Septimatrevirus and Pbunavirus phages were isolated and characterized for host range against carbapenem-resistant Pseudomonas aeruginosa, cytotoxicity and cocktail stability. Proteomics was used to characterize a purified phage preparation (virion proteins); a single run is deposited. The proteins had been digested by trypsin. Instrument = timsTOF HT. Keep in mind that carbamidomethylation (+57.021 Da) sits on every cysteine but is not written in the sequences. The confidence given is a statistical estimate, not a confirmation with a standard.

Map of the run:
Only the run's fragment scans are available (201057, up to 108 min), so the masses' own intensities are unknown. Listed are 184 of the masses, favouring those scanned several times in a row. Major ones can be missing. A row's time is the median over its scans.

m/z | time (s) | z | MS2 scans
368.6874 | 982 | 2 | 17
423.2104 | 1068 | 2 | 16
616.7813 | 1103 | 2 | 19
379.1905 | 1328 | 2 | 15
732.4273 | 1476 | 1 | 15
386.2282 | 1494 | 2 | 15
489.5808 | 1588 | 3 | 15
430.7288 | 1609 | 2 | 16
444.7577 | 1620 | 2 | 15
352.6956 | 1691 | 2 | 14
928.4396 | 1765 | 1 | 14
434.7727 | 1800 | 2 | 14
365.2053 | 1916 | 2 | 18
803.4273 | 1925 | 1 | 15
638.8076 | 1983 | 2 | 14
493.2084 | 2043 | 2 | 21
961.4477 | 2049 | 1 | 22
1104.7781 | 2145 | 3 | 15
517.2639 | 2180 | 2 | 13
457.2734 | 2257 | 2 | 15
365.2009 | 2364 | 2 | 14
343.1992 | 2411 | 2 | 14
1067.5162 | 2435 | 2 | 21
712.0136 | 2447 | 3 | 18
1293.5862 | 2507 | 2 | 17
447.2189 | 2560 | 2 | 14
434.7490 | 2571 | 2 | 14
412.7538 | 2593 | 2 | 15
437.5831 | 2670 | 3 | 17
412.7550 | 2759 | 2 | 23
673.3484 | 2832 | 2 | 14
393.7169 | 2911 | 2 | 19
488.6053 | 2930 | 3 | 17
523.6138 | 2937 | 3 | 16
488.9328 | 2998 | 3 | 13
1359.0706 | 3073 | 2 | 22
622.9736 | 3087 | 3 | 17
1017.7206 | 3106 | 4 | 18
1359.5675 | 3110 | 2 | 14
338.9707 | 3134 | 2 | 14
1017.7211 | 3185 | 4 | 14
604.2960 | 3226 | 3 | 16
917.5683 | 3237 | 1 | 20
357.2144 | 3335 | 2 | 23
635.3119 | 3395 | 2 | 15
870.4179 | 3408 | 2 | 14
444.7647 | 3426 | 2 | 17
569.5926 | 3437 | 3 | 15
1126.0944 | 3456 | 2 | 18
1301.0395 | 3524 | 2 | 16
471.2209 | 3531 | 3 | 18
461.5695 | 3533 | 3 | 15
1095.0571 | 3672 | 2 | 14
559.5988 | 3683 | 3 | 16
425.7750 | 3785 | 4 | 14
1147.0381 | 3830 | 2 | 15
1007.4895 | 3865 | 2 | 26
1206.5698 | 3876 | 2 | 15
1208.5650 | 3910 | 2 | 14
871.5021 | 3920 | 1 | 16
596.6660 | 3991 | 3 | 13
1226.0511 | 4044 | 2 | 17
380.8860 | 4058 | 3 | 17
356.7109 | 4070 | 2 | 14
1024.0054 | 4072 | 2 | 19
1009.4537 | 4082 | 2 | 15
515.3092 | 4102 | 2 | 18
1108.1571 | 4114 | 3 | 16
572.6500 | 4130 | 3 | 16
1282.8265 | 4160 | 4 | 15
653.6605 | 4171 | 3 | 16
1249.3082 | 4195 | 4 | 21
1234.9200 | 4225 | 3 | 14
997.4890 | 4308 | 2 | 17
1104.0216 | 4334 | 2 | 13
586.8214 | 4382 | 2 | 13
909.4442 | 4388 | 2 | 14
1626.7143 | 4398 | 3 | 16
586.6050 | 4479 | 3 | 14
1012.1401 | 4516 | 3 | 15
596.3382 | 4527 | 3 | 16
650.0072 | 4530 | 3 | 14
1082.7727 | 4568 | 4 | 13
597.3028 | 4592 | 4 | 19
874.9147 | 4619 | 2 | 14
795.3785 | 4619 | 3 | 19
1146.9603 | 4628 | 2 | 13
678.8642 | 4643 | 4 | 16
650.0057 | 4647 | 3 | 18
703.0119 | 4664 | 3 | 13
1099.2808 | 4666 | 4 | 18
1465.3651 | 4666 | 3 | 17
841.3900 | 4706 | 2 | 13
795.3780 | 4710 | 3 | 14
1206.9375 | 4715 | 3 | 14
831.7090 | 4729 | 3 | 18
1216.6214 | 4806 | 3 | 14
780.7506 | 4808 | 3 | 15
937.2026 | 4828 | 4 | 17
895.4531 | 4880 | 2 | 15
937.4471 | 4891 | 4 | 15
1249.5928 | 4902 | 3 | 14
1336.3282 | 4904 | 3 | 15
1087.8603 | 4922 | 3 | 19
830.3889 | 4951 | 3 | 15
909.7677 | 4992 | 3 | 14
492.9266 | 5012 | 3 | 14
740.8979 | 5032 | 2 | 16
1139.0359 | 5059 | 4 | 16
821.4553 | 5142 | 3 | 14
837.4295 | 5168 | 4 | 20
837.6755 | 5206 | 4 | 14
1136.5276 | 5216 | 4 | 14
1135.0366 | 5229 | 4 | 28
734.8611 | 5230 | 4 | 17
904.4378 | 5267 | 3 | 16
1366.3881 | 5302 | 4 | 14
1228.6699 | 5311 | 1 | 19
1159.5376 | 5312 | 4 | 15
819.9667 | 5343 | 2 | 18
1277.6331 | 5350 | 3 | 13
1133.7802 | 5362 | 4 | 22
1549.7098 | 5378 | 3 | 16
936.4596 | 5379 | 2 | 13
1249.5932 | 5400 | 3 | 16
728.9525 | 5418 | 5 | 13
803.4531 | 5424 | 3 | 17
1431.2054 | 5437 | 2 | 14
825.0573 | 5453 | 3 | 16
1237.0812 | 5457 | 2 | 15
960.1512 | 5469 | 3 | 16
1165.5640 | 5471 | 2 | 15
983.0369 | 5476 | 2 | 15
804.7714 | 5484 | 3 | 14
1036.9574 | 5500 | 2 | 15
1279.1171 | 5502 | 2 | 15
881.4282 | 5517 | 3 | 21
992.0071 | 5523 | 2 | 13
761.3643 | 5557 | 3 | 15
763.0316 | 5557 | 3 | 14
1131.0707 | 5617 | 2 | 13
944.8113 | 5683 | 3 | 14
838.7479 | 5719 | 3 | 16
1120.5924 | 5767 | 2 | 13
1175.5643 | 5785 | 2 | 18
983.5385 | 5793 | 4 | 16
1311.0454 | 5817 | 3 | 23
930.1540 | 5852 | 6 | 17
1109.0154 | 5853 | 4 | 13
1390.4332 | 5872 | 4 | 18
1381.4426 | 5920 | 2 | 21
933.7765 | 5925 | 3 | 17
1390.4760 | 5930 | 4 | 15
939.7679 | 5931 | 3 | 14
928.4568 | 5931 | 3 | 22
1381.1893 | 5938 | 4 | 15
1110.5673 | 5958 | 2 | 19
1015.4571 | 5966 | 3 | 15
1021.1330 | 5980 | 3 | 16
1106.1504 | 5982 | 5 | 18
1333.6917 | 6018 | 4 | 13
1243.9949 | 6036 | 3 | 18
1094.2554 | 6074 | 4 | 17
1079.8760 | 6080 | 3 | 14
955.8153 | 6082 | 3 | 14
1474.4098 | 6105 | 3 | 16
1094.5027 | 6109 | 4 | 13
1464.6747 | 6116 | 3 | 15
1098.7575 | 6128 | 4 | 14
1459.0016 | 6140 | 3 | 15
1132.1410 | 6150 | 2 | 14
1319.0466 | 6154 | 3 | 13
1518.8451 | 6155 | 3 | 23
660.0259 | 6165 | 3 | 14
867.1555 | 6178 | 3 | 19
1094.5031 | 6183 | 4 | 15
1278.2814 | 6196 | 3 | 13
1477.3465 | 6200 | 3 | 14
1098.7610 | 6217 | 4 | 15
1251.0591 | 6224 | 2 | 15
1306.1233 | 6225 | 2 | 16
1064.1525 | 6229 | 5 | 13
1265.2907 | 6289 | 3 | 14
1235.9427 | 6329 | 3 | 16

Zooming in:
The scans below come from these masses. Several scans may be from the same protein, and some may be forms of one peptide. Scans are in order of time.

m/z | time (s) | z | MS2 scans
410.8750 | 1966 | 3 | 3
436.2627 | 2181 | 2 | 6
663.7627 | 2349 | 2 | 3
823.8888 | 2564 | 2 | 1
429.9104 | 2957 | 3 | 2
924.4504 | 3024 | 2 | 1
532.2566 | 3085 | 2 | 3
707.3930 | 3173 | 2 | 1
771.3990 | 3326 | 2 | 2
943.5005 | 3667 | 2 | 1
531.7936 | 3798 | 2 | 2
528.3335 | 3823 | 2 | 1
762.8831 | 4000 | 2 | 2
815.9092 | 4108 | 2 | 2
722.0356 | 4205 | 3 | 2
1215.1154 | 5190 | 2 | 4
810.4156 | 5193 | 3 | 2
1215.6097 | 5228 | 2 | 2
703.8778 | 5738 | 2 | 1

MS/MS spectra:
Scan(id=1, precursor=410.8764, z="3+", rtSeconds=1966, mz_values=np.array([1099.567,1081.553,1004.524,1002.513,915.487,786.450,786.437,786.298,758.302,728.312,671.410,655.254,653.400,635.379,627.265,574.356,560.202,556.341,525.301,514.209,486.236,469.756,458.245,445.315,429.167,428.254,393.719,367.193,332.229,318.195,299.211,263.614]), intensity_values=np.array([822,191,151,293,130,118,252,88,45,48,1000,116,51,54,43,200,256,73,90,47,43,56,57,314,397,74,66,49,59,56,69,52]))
Ranking:
1) MPSEDPELGKK (confidence 99%)
Peak labels: 299.211: int. LGK; 332.229: y3; 367.193: y10+++; 393.719: y7++; 428.254: int. ELGK; 445.315: y4; 458.245: y8++; 525.301: int. PELGK; 556.341: y5-H2O; 560.202: b5; 574.356: y5; 653.400: y6-H2O; 655.254: int. PSEDPE; 671.410: y6; 758.302: a7; 786.298: b7; 786.437: y7; 915.487: y8; 1002.513: y9; 1081.553: y10-H2O; 1099.567: y10

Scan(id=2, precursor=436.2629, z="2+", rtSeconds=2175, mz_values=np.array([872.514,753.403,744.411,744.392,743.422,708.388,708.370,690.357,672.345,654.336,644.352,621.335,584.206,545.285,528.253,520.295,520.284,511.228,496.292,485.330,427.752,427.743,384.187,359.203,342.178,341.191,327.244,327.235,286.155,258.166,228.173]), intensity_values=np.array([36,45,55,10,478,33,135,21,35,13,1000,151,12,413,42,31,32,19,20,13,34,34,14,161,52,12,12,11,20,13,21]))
Ranking:
1) KVVWPSR (confidence 99%)
Peak labels: 228.173: b2; 286.155: int. VW; 327.235: b3; 341.191: y3-H2O; 342.178: y3-NH3; 359.203: y3; 427.752: prec-NH3++; 496.292: b4-NH3; 528.253: y4-NH3; 545.285: y4; 644.352: y5; 743.422: y6

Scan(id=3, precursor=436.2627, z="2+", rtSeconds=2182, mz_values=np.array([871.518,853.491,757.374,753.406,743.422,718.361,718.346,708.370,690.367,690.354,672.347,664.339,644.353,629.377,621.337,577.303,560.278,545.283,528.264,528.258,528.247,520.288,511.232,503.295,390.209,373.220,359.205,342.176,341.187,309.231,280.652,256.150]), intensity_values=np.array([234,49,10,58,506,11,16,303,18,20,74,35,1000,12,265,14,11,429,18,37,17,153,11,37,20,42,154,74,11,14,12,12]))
Same precursor as scan 2 and at about the same time. Recurring here: scan 2's y3, y4, y5 and y6.
Ranking:
1) KVVWPSR (confidence 99%)
Peak labels: 309.231: b3-H2O; 341.187: y3-H2O; 342.176: y3-NH3; 359.205: y3; 528.258: y4-NH3; 545.283: y4; 644.353: y5; 743.422: y6; 871.518: prec

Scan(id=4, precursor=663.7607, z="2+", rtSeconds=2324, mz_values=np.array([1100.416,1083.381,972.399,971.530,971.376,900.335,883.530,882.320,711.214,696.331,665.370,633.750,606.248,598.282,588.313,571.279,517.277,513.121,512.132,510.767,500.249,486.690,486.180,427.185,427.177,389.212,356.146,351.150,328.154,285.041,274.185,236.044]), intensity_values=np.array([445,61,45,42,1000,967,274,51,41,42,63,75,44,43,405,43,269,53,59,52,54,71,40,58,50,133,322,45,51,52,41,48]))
Ranking: not identified

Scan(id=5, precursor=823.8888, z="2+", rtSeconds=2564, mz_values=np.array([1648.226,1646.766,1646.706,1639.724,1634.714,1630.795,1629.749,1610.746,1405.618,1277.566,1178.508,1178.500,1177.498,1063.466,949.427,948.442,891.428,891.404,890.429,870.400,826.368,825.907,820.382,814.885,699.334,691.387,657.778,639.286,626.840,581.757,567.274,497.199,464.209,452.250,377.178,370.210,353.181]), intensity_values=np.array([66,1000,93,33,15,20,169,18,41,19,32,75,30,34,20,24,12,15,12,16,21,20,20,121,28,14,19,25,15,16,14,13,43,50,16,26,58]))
Ranking:
1) QLGAVDN(deam)GAGGEISSDR (confidence 99%)
Peak labels: 353.181: b4-NH3; 370.210: b4; 377.178: y3; 452.250: b5-NH3; 464.209: y4; 567.274: b6-NH3; 639.286: y13++; 699.334: b7; 814.885: prec-H2O++; 820.382: y8; 891.428: y9; 948.442: y10; 1063.466: y11; 1178.500: y12; 1277.566: y13; 1405.618: y15; 1646.766: prec

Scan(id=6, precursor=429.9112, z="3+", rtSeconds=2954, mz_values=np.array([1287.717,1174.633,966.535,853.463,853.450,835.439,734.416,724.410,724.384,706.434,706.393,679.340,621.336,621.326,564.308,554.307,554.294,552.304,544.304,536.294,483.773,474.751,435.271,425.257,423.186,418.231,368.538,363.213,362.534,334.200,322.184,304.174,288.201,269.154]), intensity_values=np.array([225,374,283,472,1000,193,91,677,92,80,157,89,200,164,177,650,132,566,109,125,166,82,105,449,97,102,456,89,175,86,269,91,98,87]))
Ranking:
1) LAHIEGLEHLR (confidence 99%)
Peak labels: 288.201: y2; 304.174: b3-H2O; 322.184: b3; 334.200: y5++; 368.538: y9+++; 418.231: y7-H2O++; 425.257: y3; 435.271: b4; 483.773: y8++; 536.294: y4-H2O; 552.304: y9++; 554.307: y4; 564.308: b5; 621.336: b6; 706.393: y6-H2O; 724.410: y6; 734.416: b7; 835.439: y7-H2O; 853.450: y7; 966.535: y8; 1174.633: y10; 1287.717: prec

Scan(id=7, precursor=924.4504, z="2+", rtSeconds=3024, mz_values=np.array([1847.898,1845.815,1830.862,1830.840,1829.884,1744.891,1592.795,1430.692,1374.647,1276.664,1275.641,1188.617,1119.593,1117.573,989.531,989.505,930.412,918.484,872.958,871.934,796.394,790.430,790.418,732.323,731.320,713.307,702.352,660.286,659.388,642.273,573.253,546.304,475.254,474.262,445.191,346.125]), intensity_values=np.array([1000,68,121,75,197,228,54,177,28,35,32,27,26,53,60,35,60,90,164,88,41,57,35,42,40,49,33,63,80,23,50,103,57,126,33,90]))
Ranking:
1) TEDVQSAQAQMLATQAR (confidence 99%)
Peak labels: 346.125: b3; 445.191: b4; 475.254: y4; 546.304: y5; 573.253: b5; 642.273: b6-H2O; 659.388: y6; 660.286: b6; 702.352: y13++; 713.307: b7-H2O; 731.320: b7; 790.430: y7; 918.484: y8; 930.412: b9; 989.531: y9; 1117.573: y10; 1188.617: y11; 1275.641: y12; 1847.898: prec

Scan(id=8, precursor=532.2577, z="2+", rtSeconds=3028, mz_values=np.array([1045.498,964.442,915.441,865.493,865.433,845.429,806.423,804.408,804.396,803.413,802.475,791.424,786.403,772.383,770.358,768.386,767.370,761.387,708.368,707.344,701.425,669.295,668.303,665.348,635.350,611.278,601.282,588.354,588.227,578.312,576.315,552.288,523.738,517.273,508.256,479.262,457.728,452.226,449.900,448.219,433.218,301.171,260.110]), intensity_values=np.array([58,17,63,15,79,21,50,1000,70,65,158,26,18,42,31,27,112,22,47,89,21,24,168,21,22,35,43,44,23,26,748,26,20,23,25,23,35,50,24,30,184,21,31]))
Ranking:
1) MQPMPGFAGK (confidence 85%)
Peak labels: 260.110: b2; 479.262: y5; 576.315: y6; 601.282: int. PMPGFA; 804.408: y8; 915.441: y9-NH3

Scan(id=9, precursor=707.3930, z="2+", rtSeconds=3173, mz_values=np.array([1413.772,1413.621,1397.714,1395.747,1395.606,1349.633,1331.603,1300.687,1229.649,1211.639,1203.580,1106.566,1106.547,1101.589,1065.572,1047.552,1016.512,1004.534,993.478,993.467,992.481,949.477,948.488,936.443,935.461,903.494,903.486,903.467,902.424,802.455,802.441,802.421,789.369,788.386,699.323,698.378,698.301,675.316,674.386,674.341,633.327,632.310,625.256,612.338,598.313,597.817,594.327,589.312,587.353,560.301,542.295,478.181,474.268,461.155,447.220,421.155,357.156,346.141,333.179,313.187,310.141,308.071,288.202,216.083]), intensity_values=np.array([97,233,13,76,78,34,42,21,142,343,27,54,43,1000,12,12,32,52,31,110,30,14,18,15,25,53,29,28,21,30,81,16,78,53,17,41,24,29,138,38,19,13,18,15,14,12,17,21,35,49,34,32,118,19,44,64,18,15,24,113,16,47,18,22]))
Ranking:
1) IAQPTTQSLGELR (confidence 99%)
Peak labels: 288.202: y2; 313.187: b3; 474.268: y4; 542.295: y10-H2O++; 587.353: y5; 594.327: b6-H2O; 612.338: b6; 674.386: y6; 698.378: prec-H2O++; 802.441: y7; 903.486: y8; 1004.534: y9; 1101.589: y10; 1211.639: y11-H2O; 1229.649: y11; 1300.687: y12; 1413.772: prec
Probable co-eluting peptide: CM(ox)LGFNNINDAK, 2+, precursor 706.81. Ions: 308.071: b2; 333.179: y3; 421.155: b3; 447.220: y4; 478.181: b4; 560.301: y5; 788.386: y7; 935.461: y8; 992.481: y9

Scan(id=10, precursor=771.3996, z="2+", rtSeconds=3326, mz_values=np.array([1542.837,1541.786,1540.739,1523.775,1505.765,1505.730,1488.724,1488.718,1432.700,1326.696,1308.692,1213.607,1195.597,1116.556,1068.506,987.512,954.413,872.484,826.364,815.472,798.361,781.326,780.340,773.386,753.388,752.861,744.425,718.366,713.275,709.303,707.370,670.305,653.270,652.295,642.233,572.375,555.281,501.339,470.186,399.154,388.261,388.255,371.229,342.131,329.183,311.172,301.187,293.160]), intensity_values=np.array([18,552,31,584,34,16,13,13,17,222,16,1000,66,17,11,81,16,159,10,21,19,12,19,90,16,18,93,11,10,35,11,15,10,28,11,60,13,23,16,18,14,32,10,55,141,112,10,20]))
Ranking:
1) QSLPEDGAGDALQIK (confidence 99%)
Peak labels: 301.187: a3; 311.172: b3-H2O; 329.183: b3; 342.131: int. PED; 371.229: y3-NH3; 388.255: y3; 399.154: int. PEDG; 470.186: int. PEDGA; 501.339: y4; 555.281: b5; 572.375: y5; 652.295: b6-H2O; 653.270: b6-NH3; 670.305: b6; 707.370: y14++; 744.425: y7; 798.361: b8; 815.472: y8; 872.484: y9; 987.512: y10; 1116.556: y11; 1195.597: y12-H2O; 1213.607: y12; 1308.692: y13-H2O; 1326.696: y13; 1541.786: prec

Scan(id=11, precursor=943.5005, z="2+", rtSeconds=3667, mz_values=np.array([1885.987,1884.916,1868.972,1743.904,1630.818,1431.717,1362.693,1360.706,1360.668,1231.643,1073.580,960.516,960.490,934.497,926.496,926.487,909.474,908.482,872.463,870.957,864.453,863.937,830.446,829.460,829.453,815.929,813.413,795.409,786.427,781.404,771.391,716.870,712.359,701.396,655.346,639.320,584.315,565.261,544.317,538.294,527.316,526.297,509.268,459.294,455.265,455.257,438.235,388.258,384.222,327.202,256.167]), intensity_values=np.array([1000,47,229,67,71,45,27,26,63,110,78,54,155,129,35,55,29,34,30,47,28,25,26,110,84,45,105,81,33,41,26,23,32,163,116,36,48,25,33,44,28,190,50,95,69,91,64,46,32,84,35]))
Ranking:
1) AALAQAEGTLMQNQAQLK (confidence 99%)
Peak labels: 256.167: b3; 327.202: b4; 384.222: int. ALAQ; 388.258: y3; 438.235: b5-NH3; 455.265: b5; 459.294: y4; 509.268: b6-NH3; 526.297: b6; 655.346: b7; 701.396: y6; 712.359: b8; 771.391: y14-H2O++; 795.409: b9-H2O; 813.413: b9; 815.929: y15++; 829.453: y7; 863.937: y16-NH3++; 872.463: y16++; 908.482: b10-H2O; 909.474: b10-NH3; 926.496: b10; 934.497: prec-H2O++; 960.490: y8; 1073.580: y9; 1231.643: y11; 1360.706: y12; 1431.717: y13; 1630.818: y15; 1743.904: y16; 1885.987: prec

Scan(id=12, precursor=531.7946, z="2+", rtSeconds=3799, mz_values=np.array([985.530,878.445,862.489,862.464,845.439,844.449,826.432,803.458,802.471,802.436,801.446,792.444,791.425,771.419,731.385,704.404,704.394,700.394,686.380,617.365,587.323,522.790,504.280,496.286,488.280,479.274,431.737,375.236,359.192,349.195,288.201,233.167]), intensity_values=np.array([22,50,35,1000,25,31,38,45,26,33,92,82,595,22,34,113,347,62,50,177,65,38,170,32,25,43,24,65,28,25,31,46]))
Ranking:
1) SLASSLESLR (confidence 99%)
Peak labels: 288.201: y2; 359.192: b4; 375.236: y3; 431.737: y8++; 479.274: y9-H2O++; 488.280: y9++; 504.280: y4; 522.790: prec-H2O++; 617.365: y5; 686.380: y6-H2O; 704.394: y6; 791.425: y7; 844.449: y8-H2O; 845.439: y8-NH3; 862.464: y8

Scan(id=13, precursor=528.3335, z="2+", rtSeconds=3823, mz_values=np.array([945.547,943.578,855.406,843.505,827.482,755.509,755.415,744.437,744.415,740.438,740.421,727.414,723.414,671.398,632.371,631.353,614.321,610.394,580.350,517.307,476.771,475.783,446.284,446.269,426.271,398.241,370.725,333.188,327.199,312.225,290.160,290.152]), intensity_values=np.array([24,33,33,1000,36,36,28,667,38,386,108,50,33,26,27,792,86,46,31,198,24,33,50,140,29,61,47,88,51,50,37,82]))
Ranking:
1) LVVLNAISAR (confidence 99%)
Peak labels: 312.225: b3; 333.188: y3; 398.241: int. VLNA; 426.271: int. VVLN; 446.269: y4; 517.307: y5; 610.394: b6; 614.321: y6-NH3; 631.353: y6; 727.414: y7-NH3; 744.437: y7; 843.505: y8

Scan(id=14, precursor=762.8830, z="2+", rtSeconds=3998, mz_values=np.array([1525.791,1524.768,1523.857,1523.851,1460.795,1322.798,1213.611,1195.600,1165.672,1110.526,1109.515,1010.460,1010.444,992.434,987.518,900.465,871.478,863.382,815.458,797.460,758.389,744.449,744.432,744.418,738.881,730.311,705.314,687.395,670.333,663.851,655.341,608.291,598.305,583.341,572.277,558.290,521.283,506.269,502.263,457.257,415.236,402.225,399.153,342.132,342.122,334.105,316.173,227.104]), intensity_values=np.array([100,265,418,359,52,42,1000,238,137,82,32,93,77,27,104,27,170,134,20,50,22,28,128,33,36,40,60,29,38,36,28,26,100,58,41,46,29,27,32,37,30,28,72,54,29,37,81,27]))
Compared with scan 10, the neutral mass is about 17.03 Da lighter. Shared peaks include scan 10's y7, y8, y10 and y12.
Ranking:
1) (pyro)-QSLPEDGAGDALQIK (confidence 90%)
Peak labels: 342.132: int. PED; 399.153: int. PEDG; 598.305: y12-H2O++; 655.341: y13-NH3++; 663.851: y13++; 687.395: y6; 744.418: y7; 797.460: y8-H2O; 815.458: y8; 987.518: y10; 1195.600: y12-H2O; 1213.611: y12

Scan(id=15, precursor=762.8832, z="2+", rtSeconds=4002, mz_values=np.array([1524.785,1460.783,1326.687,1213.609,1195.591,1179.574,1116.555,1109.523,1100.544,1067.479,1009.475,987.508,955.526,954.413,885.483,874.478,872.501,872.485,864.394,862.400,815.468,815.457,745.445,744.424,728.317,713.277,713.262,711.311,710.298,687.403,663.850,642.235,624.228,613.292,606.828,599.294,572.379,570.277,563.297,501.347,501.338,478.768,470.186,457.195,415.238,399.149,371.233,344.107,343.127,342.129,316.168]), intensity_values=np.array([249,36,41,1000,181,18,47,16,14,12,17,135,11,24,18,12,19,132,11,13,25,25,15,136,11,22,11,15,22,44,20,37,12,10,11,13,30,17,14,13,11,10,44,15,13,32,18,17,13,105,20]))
Same precursor as scan 14 and at about the same time. Recurring here: scan 14's y6, y7, y8, y10, y12 and y13++.
Ranking:
1) (pyro)-QSLPEDGAGDALQIK (confidence 99%)
Peak labels: 342.129: int. PED; 371.233: y3-NH3; 399.149: int. PEDG; 470.186: int. PEDGA; 501.338: y4; 572.379: y5; 663.850: y13++; 687.403: y6; 710.298: b7; 744.424: y7; 815.457: y8; 872.485: y9; 987.508: y10; 1116.555: y11; 1195.591: y12-H2O; 1213.609: y12; 1326.687: y13

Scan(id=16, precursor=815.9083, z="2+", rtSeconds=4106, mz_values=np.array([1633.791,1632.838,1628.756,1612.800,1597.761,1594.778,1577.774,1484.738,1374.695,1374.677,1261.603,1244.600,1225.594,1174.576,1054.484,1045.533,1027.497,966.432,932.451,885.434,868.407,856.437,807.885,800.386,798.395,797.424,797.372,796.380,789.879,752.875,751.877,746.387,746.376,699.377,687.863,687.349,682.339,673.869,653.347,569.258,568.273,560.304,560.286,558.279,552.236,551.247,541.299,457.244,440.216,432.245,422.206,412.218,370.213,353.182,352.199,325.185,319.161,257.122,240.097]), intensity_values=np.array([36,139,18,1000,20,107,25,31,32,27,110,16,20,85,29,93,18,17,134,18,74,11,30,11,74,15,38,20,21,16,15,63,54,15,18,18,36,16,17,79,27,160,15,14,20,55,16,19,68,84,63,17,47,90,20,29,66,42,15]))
Ranking:
1) QQLSELDAWQIDGK (confidence 99%)
Peak labels: 240.097: b2-NH3; 257.122: b2; 319.161: y3; 352.199: b3-H2O; 353.182: b3-NH3; 370.213: b3; 432.245: y4; 440.216: b4-NH3; 457.244: b4; 560.304: y5; 568.273: b5-H2O; 569.258: b5-NH3; 682.339: b6-NH3; 699.377: b6; 746.387: y6; 751.877: y13++; 796.380: b7-H2O; 797.372: b7-NH3; 800.386: y7-NH3; 868.407: b8-NH3; 885.434: b8; 932.451: y8; 1045.533: y9; 1054.484: b9-NH3; 1174.576: y10; 1244.600: y11-NH3; 1261.603: y11; 1374.695: y12; 1484.738: y13-H2O

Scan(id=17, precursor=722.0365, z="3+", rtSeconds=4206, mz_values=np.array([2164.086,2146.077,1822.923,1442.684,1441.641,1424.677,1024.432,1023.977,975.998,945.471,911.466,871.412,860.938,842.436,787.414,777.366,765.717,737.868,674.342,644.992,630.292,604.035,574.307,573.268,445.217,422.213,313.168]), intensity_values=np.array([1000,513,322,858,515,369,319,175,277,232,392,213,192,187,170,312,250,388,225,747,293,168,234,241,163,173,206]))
Ranking: none found

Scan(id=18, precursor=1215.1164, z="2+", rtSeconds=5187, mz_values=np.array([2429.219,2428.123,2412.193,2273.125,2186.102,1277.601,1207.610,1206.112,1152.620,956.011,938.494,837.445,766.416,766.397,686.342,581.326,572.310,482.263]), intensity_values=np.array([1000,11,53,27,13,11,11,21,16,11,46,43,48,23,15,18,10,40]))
Ranking:
1) GVSLTNNSFEDLTLTAGQVSFTK (confidence 90%)
Peak labels: 482.263: y4; 572.310: b6; 581.326: y5; 686.342: b7; 766.416: y7; 837.445: y8; 938.494: y9; 1152.620: y11; 1206.112: prec-H2O++; 1277.601: b12; 2186.102: y20; 2273.125: y21; 2429.219: prec

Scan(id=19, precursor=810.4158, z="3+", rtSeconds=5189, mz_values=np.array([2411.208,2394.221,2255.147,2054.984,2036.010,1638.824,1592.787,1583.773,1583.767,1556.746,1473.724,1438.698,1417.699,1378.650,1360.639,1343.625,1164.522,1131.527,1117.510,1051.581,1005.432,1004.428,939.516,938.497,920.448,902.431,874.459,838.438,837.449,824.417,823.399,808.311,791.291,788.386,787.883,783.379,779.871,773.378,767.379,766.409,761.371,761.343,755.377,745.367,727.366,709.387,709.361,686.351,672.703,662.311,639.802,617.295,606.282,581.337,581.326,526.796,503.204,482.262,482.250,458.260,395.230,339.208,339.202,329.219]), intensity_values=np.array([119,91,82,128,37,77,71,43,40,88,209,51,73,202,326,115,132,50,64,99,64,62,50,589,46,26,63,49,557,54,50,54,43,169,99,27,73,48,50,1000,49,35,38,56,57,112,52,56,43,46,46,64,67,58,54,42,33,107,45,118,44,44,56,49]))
Same neutral mass as scan 18, in a different charge state and at about the same time. Recurring here: scan 18's b7, y4, y5, y7, y8 and y9.
Ranking:
1) GVSLTNNSFEDLTLTAGQVSFTK (confidence 99%)
Peak labels: 339.202: b4-H2O; 395.230: y3; 458.260: b5; 482.262: y4; 581.326: y5; 686.351: b7; 709.387: y6; 755.377: b8-H2O; 766.409: y7; 773.378: b8; 837.449: y8; 902.431: b9-H2O; 920.448: b9; 938.497: y9; 1051.581: y10; 1164.522: b11; 1360.639: b13-H2O; 1378.650: b13; 1473.724: b14-H2O; 1592.787: b15; 1638.824: y15-H2O; 2054.984: y19-H2O; 2255.147: y21-H2O

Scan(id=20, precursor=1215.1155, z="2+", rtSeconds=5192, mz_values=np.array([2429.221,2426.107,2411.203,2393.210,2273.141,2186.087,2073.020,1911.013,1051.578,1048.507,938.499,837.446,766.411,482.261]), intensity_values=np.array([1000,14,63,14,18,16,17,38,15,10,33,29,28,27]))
Same precursor as scan 18 and at about the same time. The peaks in common include that scan's y4, y7, y8, y9, y20 and y21.
Ranking:
1) GVSLTNNSFEDLTLTAGQVSFTK (confidence 90%)
Peak labels: 482.261: y4; 766.411: y7; 837.446: y8; 938.499: y9; 1051.578: y10; 2073.020: y19; 2186.087: y20; 2273.141: y21; 2429.221: prec

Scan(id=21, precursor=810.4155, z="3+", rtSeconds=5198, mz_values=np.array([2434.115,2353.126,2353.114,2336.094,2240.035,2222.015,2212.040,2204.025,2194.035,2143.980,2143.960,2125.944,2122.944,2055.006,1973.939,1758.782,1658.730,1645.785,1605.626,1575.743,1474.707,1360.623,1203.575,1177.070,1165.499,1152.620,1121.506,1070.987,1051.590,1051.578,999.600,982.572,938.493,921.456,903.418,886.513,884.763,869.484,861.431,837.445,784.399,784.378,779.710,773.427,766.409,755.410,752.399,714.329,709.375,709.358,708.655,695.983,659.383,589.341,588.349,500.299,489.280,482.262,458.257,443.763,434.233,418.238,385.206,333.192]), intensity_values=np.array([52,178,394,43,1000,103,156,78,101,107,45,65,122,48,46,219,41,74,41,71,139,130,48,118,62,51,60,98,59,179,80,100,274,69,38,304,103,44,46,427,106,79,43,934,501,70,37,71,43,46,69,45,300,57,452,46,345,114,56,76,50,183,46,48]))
The same precursor as scan 19 and at about the same time. The peaks in common include scan 19's b5, y4, y7, y8, y9 and y10.
Ranking:
1) GVSLTNNSFEDLTLTAGQVSFTK (confidence 90%)
Peak labels: 458.257: b5; 482.262: y4; 766.409: y7; 837.445: y8; 903.418: b9-NH3; 921.456: y9-NH3; 938.493: y9; 1051.578: y10; 1152.620: y11; 1360.623: b13-H2O; 1474.707: b14-NH3; 1575.743: b15-NH3; 1645.785: b16-H2O; 2055.006: y19-H2O

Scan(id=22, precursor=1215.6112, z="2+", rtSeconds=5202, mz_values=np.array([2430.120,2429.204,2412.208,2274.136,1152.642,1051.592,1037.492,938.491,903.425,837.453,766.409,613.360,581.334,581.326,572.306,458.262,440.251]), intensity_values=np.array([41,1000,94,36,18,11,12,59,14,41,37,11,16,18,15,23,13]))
Relative to scan 19, this peptide measures about 0.98 Da heavier. The peaks in common include that scan's b5, y5, y7, y8, y9 and y10.
Ranking:
1) GVSLTNN(deam)SFEDLTLTAGQVSFTK (confidence 80%)
Peak labels: 440.251: b5-H2O; 458.262: b5; 572.306: b6; 581.326: y5; 766.409: y7; 837.453: y8; 903.425: b9-H2O; 938.491: y9; 1037.492: y19++; 1051.592: y10; 1152.642: y11; 2274.136: y21

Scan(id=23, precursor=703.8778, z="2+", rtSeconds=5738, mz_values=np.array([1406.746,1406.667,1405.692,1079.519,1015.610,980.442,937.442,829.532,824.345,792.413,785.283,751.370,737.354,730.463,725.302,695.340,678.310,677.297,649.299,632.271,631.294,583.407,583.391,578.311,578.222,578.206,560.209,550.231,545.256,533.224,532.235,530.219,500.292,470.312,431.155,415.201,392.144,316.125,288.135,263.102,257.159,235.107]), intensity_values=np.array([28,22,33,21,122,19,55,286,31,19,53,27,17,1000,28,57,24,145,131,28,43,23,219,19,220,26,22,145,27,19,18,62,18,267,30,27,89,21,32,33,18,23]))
Ranking:
1) FDEWVFLPVVR (confidence 99%)
Peak labels: 235.107: a2; 257.159: y2-NH3; 263.102: b2; 392.144: b3; 431.155: int. DEW; 470.312: y4; 550.231: a4; 560.209: b4-H2O; 578.222: b4; 583.391: y5; 649.299: a5; 677.297: b5; 730.463: y6; 824.345: b6; 829.532: y7; 937.442: b7; 1015.610: y8; 1406.746: prec

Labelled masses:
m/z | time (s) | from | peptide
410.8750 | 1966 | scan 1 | MPSEDPELGKK
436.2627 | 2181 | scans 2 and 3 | KVVWPSR
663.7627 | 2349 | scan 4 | unlabelled
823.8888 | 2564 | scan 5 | QLGAVDN(deam)GAGGEISSDR
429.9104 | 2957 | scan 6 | LAHIEGLEHLR
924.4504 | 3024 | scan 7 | TEDVQSAQAQMLATQAR
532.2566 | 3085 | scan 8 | MQPMPGFAGK
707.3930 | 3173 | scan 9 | IAQPTTQSLGELR
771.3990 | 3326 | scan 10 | QSLPEDGAGDALQIK
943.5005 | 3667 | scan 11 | AALAQAEGTLMQNQAQLK
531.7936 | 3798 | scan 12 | SLASSLESLR
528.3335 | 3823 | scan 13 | LVVLNAISAR
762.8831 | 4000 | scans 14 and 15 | (pyro)-QSLPEDGAGDALQIK
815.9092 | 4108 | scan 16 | QQLSELDAWQIDGK
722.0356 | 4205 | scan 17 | unlabelled
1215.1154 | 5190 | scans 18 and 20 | GVSLTNNSFEDLTLTAGQVSFTK
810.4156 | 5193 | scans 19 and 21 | GVSLTNNSFEDLTLTAGQVSFTK
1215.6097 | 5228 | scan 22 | GVSLTNN(deam)SFEDLTLTAGQVSFTK (uncertain)
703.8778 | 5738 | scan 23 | FDEWVFLPVVR